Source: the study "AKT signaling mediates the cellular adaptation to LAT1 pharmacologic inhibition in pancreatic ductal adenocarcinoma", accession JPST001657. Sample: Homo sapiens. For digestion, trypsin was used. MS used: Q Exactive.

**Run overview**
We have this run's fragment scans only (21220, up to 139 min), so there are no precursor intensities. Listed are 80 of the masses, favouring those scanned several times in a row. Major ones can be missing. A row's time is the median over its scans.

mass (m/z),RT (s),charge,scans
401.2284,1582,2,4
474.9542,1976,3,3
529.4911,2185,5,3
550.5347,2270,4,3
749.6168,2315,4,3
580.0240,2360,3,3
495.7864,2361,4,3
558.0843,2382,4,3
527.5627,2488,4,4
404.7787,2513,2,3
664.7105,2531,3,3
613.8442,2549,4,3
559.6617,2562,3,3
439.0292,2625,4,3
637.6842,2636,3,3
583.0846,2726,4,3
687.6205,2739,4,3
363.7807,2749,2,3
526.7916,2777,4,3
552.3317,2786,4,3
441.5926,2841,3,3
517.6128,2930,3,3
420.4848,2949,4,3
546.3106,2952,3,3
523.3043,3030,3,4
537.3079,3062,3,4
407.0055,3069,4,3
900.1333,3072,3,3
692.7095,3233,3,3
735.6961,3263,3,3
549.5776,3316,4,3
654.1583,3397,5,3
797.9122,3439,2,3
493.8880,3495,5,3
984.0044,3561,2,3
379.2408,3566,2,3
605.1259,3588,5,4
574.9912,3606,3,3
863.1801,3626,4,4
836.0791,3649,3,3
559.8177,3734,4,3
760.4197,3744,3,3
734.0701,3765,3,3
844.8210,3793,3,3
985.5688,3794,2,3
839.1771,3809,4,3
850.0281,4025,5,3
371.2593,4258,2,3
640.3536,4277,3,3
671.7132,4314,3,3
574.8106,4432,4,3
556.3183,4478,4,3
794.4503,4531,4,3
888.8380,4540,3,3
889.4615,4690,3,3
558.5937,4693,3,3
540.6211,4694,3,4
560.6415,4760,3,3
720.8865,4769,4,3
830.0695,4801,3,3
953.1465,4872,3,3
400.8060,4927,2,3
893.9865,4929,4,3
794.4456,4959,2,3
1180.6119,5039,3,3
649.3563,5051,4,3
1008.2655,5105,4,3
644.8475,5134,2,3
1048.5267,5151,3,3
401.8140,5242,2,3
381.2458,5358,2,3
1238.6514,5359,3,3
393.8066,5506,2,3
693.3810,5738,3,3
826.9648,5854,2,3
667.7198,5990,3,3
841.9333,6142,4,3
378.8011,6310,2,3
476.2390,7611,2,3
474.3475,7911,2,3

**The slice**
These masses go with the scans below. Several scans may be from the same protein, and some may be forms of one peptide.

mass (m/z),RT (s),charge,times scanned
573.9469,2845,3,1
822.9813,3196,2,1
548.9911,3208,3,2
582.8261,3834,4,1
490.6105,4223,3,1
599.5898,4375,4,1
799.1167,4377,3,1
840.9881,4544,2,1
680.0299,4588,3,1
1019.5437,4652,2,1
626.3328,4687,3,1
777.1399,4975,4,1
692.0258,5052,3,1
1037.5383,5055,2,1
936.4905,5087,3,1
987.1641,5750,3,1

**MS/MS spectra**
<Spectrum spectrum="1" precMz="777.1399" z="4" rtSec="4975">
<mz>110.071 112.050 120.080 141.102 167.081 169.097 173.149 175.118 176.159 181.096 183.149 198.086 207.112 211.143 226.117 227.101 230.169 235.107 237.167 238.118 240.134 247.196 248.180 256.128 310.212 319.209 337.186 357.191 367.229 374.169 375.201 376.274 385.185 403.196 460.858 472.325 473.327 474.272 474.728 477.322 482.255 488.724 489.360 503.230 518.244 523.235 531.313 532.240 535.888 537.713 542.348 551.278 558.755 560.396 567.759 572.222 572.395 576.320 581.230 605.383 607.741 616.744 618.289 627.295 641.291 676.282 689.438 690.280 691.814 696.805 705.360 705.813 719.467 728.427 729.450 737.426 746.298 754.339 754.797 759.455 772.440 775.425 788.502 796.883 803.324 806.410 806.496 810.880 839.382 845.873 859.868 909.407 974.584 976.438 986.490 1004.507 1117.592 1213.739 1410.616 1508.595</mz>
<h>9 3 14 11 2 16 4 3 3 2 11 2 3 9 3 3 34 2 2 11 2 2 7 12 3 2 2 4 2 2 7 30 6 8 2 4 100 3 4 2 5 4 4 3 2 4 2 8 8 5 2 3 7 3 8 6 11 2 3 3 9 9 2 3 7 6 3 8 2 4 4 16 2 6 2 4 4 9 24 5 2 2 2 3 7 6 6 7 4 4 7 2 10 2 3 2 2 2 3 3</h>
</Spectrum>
Fragment matches: y_1 376.27, y_2 473.33, y_2++ 237.17, y_3 572.40, y_4 719.47, y_5 806.50, y_7 974.58, b_1 367.23, b_2 482.26, b_8++ 537.71, b_9++ 581.23, b_10++ 616.74, b_11++ 690.28, b_12 1508.60, b_12++ 754.80, b_13++ 803.32, b_13+++ 535.89, b_14++ 859.87, b_15++ 909.41, b_3-H2O 551.28, b_7-H3PO4 839.38, b_8-H3PO4 976.44, b_8-H3PO4++ 488.72, b_9-H3PO4++ 532.24, b_9-H2O++ 572.22, b_10-H3PO4++ 567.76, b_10-H2O++ 607.74, b_11-H3PO4++ 641.29, b_12-H3PO4 1410.62, b_12-H3PO4++ 705.81, b_13-H3PO4++ 754.34, b_14-H3PO4++ 810.88, int(PA-CO) 141.10, int(PA) 169.10, int(PL-CO) 183.15, int(SF-CO) 207.11, int(PL) 211.14, int(EP) 227.10, int(SF) 235.11, int(PAS-H2O) 238.12, int(PAS) 256.13, int(PLV) 310.21, int(FEP) 374.17, int(PASF) 403.20, imm(H) 110.07, imm(F) 120.08, intact tag 230.17
Call: (+229.16)-HDSSGS(+79.97)GHSAFEPLVASGVPASFVPK(+229.16) (very low, 35%); or (+229.16)-HDS(+79.97)SGSGHSAFEPLVASGVPASFVPK(+229.16) (very low, 30%); or (+229.16)-HDSS(+79.97)GSGHSAFEPLVASGVPASFVPK(+229.16) (very low, 30%)

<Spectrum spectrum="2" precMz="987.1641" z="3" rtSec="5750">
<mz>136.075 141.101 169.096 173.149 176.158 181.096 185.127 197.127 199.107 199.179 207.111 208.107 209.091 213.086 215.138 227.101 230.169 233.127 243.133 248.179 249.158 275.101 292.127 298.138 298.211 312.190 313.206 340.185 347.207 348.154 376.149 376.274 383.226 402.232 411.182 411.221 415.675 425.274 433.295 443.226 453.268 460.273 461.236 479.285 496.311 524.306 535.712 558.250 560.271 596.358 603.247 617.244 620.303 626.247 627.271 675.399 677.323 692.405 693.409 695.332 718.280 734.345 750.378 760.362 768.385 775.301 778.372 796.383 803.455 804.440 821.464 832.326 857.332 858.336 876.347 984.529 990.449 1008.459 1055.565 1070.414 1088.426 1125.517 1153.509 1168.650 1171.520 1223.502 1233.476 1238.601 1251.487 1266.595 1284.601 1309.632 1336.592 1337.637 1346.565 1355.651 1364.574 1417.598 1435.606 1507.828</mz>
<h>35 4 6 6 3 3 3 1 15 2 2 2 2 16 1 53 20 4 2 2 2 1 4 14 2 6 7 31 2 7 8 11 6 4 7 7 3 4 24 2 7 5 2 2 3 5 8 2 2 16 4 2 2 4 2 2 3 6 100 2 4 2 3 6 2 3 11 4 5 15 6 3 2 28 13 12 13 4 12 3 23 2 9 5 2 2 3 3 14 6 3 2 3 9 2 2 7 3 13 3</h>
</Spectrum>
Fragment matches: none
Call: unknown

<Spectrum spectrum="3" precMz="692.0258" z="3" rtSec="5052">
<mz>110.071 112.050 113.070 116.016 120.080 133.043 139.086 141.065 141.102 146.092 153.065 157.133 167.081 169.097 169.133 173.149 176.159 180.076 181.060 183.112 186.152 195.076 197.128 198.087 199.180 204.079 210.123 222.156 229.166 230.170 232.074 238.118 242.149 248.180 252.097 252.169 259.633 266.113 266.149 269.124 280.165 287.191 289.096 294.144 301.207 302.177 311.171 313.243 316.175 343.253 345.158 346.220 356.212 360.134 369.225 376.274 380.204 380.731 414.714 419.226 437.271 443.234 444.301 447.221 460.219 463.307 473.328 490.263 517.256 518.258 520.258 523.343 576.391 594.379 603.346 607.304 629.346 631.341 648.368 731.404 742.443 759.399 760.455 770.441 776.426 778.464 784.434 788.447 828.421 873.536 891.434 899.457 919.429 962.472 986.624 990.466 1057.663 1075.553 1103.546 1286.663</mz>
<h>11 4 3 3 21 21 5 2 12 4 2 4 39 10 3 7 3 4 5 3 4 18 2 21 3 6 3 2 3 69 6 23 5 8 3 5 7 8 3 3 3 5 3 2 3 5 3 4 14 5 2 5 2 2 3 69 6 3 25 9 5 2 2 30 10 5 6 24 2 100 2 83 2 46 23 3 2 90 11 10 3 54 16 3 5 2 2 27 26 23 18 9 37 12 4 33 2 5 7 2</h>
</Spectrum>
Fragment matches: y_1 376.27, y_2 523.34, y_3 594.38, y_4++ 346.22, b_1 287.19, b_2 447.22, b_3 518.26, b_4 631.34, b_5 759.40, b_6 919.43, b_7 990.47, b_8 1103.55, y_5-H3PO4 760.46, y_5-H3PO4++ 380.73, y_6-H3PO4 873.54, y_6-H3PO4++ 437.27, y_7-H3PO4 986.62, y_8-H3PO4 1057.66, a_2 419.23, a_3 490.26, a_4 603.35, a_5 731.40, a_6 891.43, a_7 962.47, a_8 1075.55, int(PA-CO) 141.10, int(PA) 169.10, int(C(+57.02)A-CO) 204.08, int(C(+57.02)A) 232.07, int(LQ) 242.15, int(QC(+57.02)) 289.10, int(C(+57.02)AL) 345.16, int(QC(+57.02)A) 360.13, imm(F) 120.08, imm(C(cam)) 133.04, intact tag 230.17
Call: (+229.16)-GC(+57.02)ALQC(+57.02)AILS(+79.97)PAFK(+229.16) (very high, 99%)

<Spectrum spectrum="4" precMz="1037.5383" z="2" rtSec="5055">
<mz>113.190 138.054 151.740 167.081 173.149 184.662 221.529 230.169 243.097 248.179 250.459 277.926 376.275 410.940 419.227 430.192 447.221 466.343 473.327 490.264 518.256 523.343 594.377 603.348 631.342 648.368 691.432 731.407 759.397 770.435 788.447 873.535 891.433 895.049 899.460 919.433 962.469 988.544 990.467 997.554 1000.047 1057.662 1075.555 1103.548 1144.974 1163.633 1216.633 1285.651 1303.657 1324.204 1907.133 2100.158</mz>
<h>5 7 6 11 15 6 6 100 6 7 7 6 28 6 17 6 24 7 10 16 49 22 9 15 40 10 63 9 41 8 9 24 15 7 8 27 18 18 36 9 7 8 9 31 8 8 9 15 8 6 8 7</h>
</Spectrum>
Same neutral mass as scan 3, at another charge and at about the same time. Recurring here: that scan's b_4, b_5, b_6, b_7, b_8, y_1, y_2 and y_3.
Fragment matches: y_1 376.28, y_2 523.34, y_3 594.38, y_4 691.43, b_2 447.22, b_3 518.26, b_4 631.34, b_5 759.40, b_6 919.43, b_7 990.47, b_8 1103.55, b_9 1216.63, y_6-H3PO4 873.54, y_8-H3PO4 1057.66, b_10-H3PO4 1285.65, a_2 419.23, a_3 490.26, a_4 603.35, a_5 731.41, a_6 891.43, a_7 962.47, a_8 1075.56, parent-H3PO4++ 988.54, intact tag 230.17
Call: (+229.16)-GC(+57.02)ALQC(+57.02)AILS(+79.97)PAFK(+229.16) (very high, 99%)

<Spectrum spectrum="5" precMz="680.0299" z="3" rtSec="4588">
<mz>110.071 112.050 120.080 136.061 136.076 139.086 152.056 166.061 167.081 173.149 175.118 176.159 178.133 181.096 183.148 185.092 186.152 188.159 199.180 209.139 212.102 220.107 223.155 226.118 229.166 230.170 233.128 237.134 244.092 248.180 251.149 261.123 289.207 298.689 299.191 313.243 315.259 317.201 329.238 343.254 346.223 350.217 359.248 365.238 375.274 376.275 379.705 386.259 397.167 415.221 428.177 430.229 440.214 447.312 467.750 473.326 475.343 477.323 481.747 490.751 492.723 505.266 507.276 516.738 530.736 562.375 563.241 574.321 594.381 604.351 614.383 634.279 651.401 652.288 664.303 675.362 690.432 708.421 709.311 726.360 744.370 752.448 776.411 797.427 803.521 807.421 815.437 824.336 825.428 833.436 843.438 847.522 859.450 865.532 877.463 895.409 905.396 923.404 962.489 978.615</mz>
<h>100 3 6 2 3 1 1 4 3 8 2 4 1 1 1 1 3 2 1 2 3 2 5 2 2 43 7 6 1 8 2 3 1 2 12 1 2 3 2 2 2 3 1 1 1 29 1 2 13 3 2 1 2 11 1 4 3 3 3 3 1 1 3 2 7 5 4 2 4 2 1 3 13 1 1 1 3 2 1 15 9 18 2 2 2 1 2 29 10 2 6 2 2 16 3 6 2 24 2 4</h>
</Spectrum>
Fragment matches: y_1 376.28, y_2 447.31, y_3 594.38, y_4 651.40, y_5 752.45, y_6 865.53, y_7 978.62, b_1 397.17, b_4 652.29, b_5 709.31, b_6 824.34, b_7 923.40, b_8++ 530.74, y_1-NH3 359.25, y_6-H2O 847.52, b_3-H2O 563.24, b_4-H2O 634.28, b_6-H3PO4 726.36, b_7-H3PO4 825.43, b_7-H2O 905.40, b_8-H3PO4 962.49, b_8-H3PO4++ 481.75, a_7 895.41, int(PS-H2O) 167.08, int(PS) 185.09, int(VH-CO) 209.14, int(HI-CO) 223.16, int(VH) 237.13, int(AGD) 244.09, int(HI) 251.15, int(VHI) 350.22, int(PSAGD) 428.18, imm(H) 110.07, imm(F) 120.08, intact tag 230.17
Call: (+229.16)-S(+79.97)PSAGDVHILTGFAK(+229.16) (very high, 99%)

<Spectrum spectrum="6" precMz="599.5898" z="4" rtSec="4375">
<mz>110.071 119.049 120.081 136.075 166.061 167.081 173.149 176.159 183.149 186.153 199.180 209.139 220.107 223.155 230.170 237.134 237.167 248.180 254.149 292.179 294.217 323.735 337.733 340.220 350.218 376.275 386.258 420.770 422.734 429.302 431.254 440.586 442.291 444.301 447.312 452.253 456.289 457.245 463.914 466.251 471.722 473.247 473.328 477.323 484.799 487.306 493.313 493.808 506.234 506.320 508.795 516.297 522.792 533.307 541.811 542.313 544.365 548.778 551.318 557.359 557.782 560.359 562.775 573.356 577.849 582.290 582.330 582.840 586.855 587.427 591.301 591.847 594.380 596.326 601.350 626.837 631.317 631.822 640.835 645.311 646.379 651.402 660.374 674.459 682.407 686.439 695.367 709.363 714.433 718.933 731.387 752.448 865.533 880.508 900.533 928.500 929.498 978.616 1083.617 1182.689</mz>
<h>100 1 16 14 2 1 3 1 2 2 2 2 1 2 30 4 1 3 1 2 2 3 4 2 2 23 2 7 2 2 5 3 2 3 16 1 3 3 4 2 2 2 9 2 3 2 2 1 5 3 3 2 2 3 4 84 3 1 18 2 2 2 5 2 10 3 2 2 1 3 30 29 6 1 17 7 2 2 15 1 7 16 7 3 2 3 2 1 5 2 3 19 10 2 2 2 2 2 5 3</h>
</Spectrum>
Against scan 5, the neutral mass is about 357.26 Da heavier. Shared peaks include that scan's y_1, y_2, y_3, y_4, y_5, y_6 and y_7. Moved by the same mass, divided by the ion's charge: that scan's b_8++ to 709.36 (b_9++ here).
Fragment matches: y_1 376.28, y_2 447.31, y_3 594.38, y_4 651.40, y_5 752.45, y_6 865.53, y_7 978.62, b_1 587.43, b_1++ 294.22, b_2 674.46, b_2++ 337.73, b_3++ 386.26, b_7++ 591.30, b_8++ 640.84, b_9++ 709.36, b_9+++ 473.25, y_2-H2O 429.30, b_4-H3PO4++ 420.77, b_5-H3PO4++ 456.29, b_6-H3PO4++ 484.80, b_7-H3PO4 1083.62, b_7-H3PO4++ 542.31, b_7-H2O++ 582.29, b_8-H3PO4 1182.69, b_8-H3PO4++ 591.85, b_9-H3PO4++ 660.37, int(VH-CO) 209.14, int(VH) 237.13, int(VHI) 350.22, imm(H) 110.07, imm(F) 120.08, intact tag 230.17
Call: (+229.16)-K(+229.16)SPS(+79.97)AGDVHILTGFAK(+229.16) (very high, 99%)

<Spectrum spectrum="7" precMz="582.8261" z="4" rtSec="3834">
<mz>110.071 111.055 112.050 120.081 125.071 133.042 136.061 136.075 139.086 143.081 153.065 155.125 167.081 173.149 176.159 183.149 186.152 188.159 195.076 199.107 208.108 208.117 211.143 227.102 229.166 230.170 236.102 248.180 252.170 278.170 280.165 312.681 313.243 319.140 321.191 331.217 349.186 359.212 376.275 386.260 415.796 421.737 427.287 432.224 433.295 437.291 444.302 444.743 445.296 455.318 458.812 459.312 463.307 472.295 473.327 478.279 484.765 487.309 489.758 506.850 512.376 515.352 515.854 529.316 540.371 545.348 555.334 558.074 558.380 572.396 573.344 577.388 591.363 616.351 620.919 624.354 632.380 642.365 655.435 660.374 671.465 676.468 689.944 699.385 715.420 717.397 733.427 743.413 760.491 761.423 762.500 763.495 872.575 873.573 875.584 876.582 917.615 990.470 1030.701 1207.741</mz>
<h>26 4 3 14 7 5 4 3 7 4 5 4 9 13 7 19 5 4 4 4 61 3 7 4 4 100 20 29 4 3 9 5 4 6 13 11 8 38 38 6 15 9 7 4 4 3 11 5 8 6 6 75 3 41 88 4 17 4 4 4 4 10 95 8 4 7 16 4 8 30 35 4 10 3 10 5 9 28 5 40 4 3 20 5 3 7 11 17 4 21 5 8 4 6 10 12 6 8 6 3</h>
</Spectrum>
Fragment matches: y_1 376.28, y_2 473.33, y_3++ 415.80, y_4 917.62, y_4++ 459.31, y_5 1030.70, y_5++ 515.85, y_6++ 572.40, y_7++ 620.92, b_1 359.21, b_2 472.30, b_3 573.34, b_4 660.37, b_5 761.42, y_2-H2O 455.32, y_5-H2O++ 506.85, y_8-H3PO4++ 655.44, b_3-H2O 555.33, b_4-H2O 642.37, b_5-H2O 743.41, b_7-H3PO4 990.47, a_1 331.22, a_2 444.30, a_3 545.35, a_4 632.38, a_5 733.43, int(PI-CO) 183.15, int(PI) 211.14, int(SK(+229.16)-H2O) 427.29, int(SK(+229.16)) 445.30, int(ISK(+229.16)-H2O) 540.37, int(ISK(+229.16)) 558.38, int(IISK(+229.16)) 671.47, imm(C(cam)) 133.04, intact tag 230.17
Call: (+229.16)-ELTSTC(+57.02)S(+79.97)PIISK(+229.16)PK(+229.16) (very high, 99%)

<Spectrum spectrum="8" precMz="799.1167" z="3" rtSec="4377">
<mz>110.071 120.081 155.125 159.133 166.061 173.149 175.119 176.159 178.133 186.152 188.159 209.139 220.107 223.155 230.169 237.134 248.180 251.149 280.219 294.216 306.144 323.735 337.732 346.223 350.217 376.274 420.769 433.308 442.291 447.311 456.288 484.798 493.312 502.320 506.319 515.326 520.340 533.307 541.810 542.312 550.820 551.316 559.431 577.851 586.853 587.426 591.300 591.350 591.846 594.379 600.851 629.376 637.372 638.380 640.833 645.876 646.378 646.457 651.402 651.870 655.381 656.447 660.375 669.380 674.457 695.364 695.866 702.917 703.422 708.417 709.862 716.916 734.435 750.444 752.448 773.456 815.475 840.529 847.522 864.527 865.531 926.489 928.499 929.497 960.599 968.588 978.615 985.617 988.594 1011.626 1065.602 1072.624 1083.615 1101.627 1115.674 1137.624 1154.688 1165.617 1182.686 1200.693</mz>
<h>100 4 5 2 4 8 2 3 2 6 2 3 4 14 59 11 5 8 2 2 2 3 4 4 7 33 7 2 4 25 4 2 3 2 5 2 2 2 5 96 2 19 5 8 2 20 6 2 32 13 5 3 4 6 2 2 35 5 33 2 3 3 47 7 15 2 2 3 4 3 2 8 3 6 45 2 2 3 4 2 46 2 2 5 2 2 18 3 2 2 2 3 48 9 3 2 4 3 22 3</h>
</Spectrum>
The same neutral mass as scan 6, at another charge and at about the same time. Recurring here: that scan's b_8++, y_1, y_2, y_3, y_4, y_5, y_6 and y_7.
Fragment matches: y_1 376.27, y_2 447.31, y_3 594.38, y_4 651.40, y_5 752.45, y_6 865.53, y_7 978.62, y_8 1115.67, b_1 587.43, b_1++ 294.22, b_2 674.46, b_2++ 337.73, b_7++ 591.30, b_8++ 640.83, y_5-H2O 734.44, y_6-H2O 847.52, y_7-H2O 960.60, b_2-H2O 656.45, b_4-H3PO4 840.53, b_4-H3PO4++ 420.77, b_5-H3PO4++ 456.29, b_6-H3PO4 968.59, b_6-H3PO4++ 484.80, b_7-H3PO4 1083.62, b_7-H3PO4++ 542.31, b_8-H3PO4 1182.69, b_8-H3PO4++ 591.85, b_9-H3PO4++ 660.38, b_10-H3PO4++ 716.92, b_11-H3PO4++ 773.46, a_1 559.43, a_2 646.46, int(VH-CO) 209.14, int(HI-CO) 223.16, int(VH) 237.13, int(HI) 251.15, int(TGF) 306.14, int(VHI) 350.22, imm(H) 110.07, imm(F) 120.08, intact tag 230.17
Call: (+229.16)-K(+229.16)SPS(+79.97)AGDVHILTGFAK(+229.16) (very high, 98%)

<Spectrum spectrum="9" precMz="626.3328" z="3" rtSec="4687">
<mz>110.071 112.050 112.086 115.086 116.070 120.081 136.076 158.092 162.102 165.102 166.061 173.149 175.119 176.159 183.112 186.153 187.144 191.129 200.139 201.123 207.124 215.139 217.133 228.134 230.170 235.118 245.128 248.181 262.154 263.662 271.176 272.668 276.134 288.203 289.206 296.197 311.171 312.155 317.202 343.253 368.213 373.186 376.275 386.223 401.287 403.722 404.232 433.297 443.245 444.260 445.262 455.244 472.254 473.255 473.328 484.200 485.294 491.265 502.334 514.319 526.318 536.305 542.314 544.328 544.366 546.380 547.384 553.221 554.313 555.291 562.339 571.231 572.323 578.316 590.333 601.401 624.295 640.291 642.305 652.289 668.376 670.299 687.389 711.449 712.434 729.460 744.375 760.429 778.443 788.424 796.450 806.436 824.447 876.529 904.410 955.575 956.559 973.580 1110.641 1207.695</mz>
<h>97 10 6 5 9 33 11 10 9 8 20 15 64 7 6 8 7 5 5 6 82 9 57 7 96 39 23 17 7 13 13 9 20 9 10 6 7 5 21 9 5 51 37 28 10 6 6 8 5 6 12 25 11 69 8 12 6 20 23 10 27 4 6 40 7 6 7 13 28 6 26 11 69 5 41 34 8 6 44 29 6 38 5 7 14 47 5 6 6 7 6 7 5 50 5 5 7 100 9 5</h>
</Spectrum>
Fragment matches: y_1 175.12, y_2 288.20, y_3 401.29, y_4 502.33, y_5 601.40, y_6 729.46, y_7 876.53, y_8 973.58, y_9 1110.64, y_10 1207.70, b_1 317.20, b_2 484.20, b_3 571.23, b_4 670.30, b_6 904.41, y_1-NH3 158.09, y_2-NH3 271.18, y_6-H2O 711.45, y_6-NH3 712.43, y_8-H2O 955.58, y_8-NH3 956.56, b_2-H3PO4 386.22, b_3-H3PO4 473.26, b_3-H2O 553.22, b_4-H3PO4 572.32, b_4-H2O 652.29, b_6-H3PO4 806.44, b_6-H3PO4++ 403.72, a_1 289.21, a_4 642.31, int(VT-H2O) 183.11, int(TL-CO) 187.14, int(QV-CO) 200.14, int(VT) 201.12, int(PH-CO) 207.12, int(TL) 215.14, int(PF-CO) 217.13, int(QV) 228.13, int(PH) 235.12, int(PF) 245.13, int(FQ) 276.13, int(PFQ) 373.19, int(PFQV) 472.25, imm(H) 110.07, imm(R-NH3) 112.09, imm(F) 120.08, intact tag 230.17
Call: (+229.16)-SS(+79.97)SVPHPFQVTLLR (high, 85%); or (+229.16)-SSS(+79.97)VPHPFQVTLLR (very low, 10%)

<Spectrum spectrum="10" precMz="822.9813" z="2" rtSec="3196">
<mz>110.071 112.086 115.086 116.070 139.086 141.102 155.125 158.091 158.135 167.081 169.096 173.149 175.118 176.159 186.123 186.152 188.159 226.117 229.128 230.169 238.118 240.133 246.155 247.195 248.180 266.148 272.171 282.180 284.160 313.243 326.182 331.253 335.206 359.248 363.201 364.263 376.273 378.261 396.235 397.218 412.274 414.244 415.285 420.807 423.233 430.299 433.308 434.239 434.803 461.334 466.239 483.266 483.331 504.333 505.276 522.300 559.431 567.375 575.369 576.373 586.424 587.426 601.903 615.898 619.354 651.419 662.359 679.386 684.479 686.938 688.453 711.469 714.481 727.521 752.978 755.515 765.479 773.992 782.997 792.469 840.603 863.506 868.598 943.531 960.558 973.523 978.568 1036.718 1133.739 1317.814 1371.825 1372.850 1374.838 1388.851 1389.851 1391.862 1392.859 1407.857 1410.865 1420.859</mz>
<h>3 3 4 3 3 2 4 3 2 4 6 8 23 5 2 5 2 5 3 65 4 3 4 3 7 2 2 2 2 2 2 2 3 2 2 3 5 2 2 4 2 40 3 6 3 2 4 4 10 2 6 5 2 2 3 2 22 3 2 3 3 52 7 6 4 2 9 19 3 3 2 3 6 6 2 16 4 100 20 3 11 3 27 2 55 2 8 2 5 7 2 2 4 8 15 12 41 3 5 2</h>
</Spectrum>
Fragment matches: y_1 175.12, y_2 246.16, y_4 414.24, b_1 587.43, b_2 684.48, b_3 755.52, b_4 868.60, b_5++ 483.33, y_1-NH3 158.09, y_2-NH3 229.13, y_4-H2O 396.24, y_4-NH3 397.22, y_5-H3PO4 483.27, y_7-H3PO4 679.39, y_8-H3PO4 792.47, y_9-H3PO4 863.51, y_10-H3PO4 960.56, b_7-H3PO4 1133.74, b_7-H3PO4++ 567.38, b_8-H3PO4++ 615.90, b_9-H3PO4++ 651.42, b_10-H3PO4++ 686.94, a_1 559.43, a_3 727.52, a_4 840.60, parent-H3PO4++ 773.99, int(PA-CO) 141.10, int(PA) 169.10, int(PAA) 240.13, int(PAL) 282.18, imm(R-NH3) 112.09, intact tag 230.17
Call: (+229.16)-K(+229.16)PALPVS(+79.97)PAAR (very high, 99%)

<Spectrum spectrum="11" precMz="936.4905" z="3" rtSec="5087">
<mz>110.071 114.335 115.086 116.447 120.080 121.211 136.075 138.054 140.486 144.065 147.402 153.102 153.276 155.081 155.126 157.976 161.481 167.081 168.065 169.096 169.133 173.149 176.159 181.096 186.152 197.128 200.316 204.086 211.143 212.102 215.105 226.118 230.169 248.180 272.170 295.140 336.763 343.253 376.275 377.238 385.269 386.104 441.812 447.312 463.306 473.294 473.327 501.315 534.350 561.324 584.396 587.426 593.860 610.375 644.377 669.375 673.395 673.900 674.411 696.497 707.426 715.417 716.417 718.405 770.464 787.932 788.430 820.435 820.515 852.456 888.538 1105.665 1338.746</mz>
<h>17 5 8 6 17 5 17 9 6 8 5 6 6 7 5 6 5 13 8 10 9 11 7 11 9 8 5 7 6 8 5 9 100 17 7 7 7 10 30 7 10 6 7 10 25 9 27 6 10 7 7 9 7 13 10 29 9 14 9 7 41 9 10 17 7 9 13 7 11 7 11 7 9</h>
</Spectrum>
Fragment matches: none
Call: no peptide assigned

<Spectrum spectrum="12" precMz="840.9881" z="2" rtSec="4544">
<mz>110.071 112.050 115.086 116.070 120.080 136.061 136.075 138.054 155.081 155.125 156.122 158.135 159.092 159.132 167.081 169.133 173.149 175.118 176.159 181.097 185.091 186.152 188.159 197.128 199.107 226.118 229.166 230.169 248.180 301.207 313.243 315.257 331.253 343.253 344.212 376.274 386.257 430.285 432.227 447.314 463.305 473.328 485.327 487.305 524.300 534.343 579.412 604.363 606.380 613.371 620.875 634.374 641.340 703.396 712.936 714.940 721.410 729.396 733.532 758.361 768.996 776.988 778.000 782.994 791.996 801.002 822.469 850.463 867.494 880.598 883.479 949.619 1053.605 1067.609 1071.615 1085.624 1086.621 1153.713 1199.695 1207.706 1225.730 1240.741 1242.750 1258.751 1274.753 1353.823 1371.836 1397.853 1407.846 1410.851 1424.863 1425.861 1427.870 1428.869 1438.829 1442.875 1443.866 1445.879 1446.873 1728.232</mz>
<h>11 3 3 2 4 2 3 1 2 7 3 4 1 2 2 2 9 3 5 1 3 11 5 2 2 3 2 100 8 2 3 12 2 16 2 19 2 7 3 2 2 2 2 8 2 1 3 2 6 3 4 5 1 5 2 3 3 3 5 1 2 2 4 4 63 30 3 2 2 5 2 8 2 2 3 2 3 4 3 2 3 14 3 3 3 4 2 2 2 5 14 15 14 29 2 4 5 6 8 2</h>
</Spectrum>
Fragment matches: y_1 376.27, y_2 733.53, y_3 880.60, y_4++ 524.30, b_1 343.25, b_2 430.29, b_3 487.31, b_4 634.37, y_4-H3PO4 949.62, y_6-H3PO4 1153.71, y_7-H3PO4 1240.74, y_7-H3PO4++ 620.88, b_5-H3PO4 703.40, b_6-H3PO4 850.46, b_7-H3PO4++ 604.36, a_1 315.26, a_4 606.38, parent-H3PO4++ 792.00, imm(F) 120.08, intact tag 230.17
Call: (+229.16)-LSGFS(+79.97)FK(+229.16)K(+229.16) (very high, 99%)

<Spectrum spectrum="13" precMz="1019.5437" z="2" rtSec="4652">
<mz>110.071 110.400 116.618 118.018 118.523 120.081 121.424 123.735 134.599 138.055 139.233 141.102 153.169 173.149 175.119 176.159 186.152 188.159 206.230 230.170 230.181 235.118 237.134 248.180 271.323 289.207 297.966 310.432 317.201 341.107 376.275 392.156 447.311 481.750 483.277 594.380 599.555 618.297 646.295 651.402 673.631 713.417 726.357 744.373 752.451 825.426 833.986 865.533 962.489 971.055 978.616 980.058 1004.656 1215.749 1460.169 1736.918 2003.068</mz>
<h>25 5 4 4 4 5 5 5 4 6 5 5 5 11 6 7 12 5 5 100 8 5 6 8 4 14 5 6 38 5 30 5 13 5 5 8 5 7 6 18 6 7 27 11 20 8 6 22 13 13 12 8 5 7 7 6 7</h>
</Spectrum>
The same neutral mass as scan 5, in a different charge state. A modification may sit on another residue here, which would move the fragments between the two sites. Shared peaks include scan 5's y_1, y_2, y_3, y_4, y_5, y_6 and y_7.
Fragment matches: y_1 376.28, y_2 447.31, y_3 594.38, y_4 651.40, y_5 752.45, y_6 865.53, y_7 978.62, b_1 317.20, b_3-H3PO4 483.28, b_6-H3PO4 726.36, b_7-H3PO4 825.43, b_8-H3PO4 962.49, b_8-H3PO4++ 481.75, a_1 289.21, int(VH) 237.13, imm(H) 110.07, imm(F) 120.08, intact tag 230.17
Call: (+229.16)-SPS(+79.97)AGDVHILTGFAK(+229.16) (high, 90%); or (+229.16)-S(+79.97)PSAGDVHILTGFAK(+229.16) (very low, 5%)

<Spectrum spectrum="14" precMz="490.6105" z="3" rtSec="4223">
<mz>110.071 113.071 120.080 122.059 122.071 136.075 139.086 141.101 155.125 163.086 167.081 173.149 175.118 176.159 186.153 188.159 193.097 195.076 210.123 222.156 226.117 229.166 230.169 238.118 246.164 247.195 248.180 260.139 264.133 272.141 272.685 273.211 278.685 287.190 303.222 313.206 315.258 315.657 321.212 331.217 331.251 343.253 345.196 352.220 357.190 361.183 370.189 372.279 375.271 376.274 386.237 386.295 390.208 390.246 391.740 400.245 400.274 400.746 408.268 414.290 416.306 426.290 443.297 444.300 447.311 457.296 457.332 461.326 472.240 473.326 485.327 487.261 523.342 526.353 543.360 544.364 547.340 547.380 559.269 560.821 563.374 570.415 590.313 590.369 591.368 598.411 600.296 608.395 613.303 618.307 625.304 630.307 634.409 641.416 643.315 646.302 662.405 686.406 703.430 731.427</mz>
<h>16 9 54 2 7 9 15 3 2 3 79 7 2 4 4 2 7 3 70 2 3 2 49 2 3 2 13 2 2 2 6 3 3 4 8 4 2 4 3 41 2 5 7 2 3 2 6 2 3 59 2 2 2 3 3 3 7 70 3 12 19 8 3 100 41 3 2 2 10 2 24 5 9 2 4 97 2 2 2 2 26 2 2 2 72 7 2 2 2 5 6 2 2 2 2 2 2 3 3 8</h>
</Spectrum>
Fragment matches: y_1 376.27, y_2 447.31, y_3 544.36, y_3++ 272.69, y_4 641.42, y_4++ 321.21, b_1 331.22, b_2 444.30, b_3 591.37, b_4 662.41, y_3-H2O 526.35, b_2-H2O 426.29, b_5-H3PO4 731.43, a_1 303.22, a_2 416.31, a_3 563.37, a_4 634.41, imm(F) 120.08, intact tag 230.17
Call: (+229.16)-TLFAS(+79.97)PPAK(+229.16) (very high, 99%)

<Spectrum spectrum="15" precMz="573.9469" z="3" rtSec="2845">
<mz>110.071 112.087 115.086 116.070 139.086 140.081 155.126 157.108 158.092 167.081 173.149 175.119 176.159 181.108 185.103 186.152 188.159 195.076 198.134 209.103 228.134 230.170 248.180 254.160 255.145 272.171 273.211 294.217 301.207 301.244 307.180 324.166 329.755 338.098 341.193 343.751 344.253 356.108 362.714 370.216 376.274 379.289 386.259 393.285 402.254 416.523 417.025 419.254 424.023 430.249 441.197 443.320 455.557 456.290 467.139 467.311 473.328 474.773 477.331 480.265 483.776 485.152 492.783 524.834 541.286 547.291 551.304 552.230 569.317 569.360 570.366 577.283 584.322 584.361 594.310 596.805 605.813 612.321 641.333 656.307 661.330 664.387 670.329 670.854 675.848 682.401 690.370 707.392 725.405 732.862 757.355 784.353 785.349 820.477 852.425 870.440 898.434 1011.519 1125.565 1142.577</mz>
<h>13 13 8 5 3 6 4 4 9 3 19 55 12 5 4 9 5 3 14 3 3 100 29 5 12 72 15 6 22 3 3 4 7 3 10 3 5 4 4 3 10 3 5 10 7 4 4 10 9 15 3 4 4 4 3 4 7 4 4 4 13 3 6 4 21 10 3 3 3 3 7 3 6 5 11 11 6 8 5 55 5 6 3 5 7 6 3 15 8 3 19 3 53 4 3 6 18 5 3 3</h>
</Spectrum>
Fragment matches: none
Call: unassigned

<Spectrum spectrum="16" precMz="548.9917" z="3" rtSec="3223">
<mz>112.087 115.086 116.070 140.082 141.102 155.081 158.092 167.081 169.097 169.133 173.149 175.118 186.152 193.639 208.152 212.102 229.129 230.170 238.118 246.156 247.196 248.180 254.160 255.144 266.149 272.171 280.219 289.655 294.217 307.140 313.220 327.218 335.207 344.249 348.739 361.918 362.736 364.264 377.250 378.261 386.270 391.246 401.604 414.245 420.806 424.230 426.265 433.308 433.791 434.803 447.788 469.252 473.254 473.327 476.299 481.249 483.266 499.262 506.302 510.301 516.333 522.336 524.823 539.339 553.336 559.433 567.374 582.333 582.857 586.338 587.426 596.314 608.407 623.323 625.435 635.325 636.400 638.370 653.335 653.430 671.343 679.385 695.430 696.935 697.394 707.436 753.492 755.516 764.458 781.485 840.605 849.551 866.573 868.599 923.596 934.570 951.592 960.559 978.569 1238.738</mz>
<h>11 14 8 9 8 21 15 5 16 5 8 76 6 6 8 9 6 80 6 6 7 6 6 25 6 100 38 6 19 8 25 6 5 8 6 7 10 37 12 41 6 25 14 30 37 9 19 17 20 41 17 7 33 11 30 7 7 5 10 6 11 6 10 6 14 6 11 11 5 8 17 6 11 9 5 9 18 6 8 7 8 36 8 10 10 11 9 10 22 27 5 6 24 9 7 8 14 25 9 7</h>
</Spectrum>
The same neutral mass as scan 10, at another charge and at about the same time. Shared peaks include scan 10's b_1, b_3, b_4, y_1, y_2 and y_4.
Fragment matches: y_1 175.12, y_2 246.16, y_4 414.25, y_9++ 481.25, b_1 587.43, b_1++ 294.22, b_3 755.52, b_3++ 378.26, b_4 868.60, b_4++ 434.80, y_1-NH3 158.09, y_2-NH3 229.13, y_5-H3PO4 483.27, y_6-H3PO4 582.33, y_7-H3PO4 679.39, y_10-H3PO4 960.56, b_7-H3PO4++ 567.37, a_1 559.43, a_4 840.61, parent-H3PO4+++ 516.33, imm(R-NH3) 112.09, intact tag 230.17
Call: (+229.16)-K(+229.16)PALPVS(+79.97)PAAR (very high, 99%)

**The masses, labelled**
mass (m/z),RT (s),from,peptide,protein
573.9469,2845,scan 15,unlabelled,-
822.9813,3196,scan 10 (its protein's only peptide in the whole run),(+229.16)-K(+229.16)PALPVS(+79.97)PAAR,SLC4A1AP (rests on one peptide)
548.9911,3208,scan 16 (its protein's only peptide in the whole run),(+229.16)-K(+229.16)PALPVS(+79.97)PAAR,SLC4A1AP (rests on one peptide)
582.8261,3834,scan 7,(+229.16)-ELTSTC(+57.02)S(+79.97)PIISK(+229.16)PK(+229.16),HSPA4
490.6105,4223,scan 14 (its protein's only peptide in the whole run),(+229.16)-TLFAS(+79.97)PPAK(+229.16),POM121C (rests on one peptide)
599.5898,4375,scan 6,(+229.16)-K(+229.16)SPS(+79.97)AGDVHILTGFAK(+229.16),INPP5F
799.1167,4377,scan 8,(+229.16)-K(+229.16)SPS(+79.97)AGDVHILTGFAK(+229.16),INPP5F
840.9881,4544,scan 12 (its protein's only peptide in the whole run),(+229.16)-LSGFS(+79.97)FK(+229.16)K(+229.16),MARCKS (rests on one peptide)
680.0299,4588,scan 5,(+229.16)-S(+79.97)PSAGDVHILTGFAK(+229.16),INPP5F
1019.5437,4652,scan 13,(+229.16)-SPS(+79.97)AGDVHILTGFAK(+229.16) (site uncertain),INPP5F
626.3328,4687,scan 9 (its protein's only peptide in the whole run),(+229.16)-SS(+79.97)SVPHPFQVTLLR (site uncertain),ARHGEF16 (rests on one peptide)
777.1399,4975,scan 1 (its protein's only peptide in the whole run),(+229.16)-HDSSGS(+79.97)GHSAFEPLVASGVPASFVPK(+229.16) (site uncertain),POM121C (rests on one peptide)
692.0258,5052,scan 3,(+229.16)-GC(+57.02)ALQC(+57.02)AILS(+79.97)PAFK(+229.16),HSPA4 (or a close relative)
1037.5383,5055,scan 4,(+229.16)-GC(+57.02)ALQC(+57.02)AILS(+79.97)PAFK(+229.16),HSPA4 (or a close relative)
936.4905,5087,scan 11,unlabelled,-
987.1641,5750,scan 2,unlabelled,-

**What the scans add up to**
- Scans 1 and 14: 2 peptides of Nuclear envelope pore membrane protein POM 121C (POM121C, A8CG34). These scans cover residues 91-99 and 320-345 of its 1229 residues.
- Scans 3, 4 and 7: 2 peptides of Heat shock 70 kDa protein 4 (HSPA4, P34932). These scans cover residues 375-388 and 774-787 of its 840 residues. 1 of the peptides could also come from a close relative.
- Scans 5, 6, 8 and 13: 2 peptides of Phosphatidylinositide phosphatase SAC2 (INPP5F, Q9Y2H2). These scans cover residues 939-954 of its 1132 residues.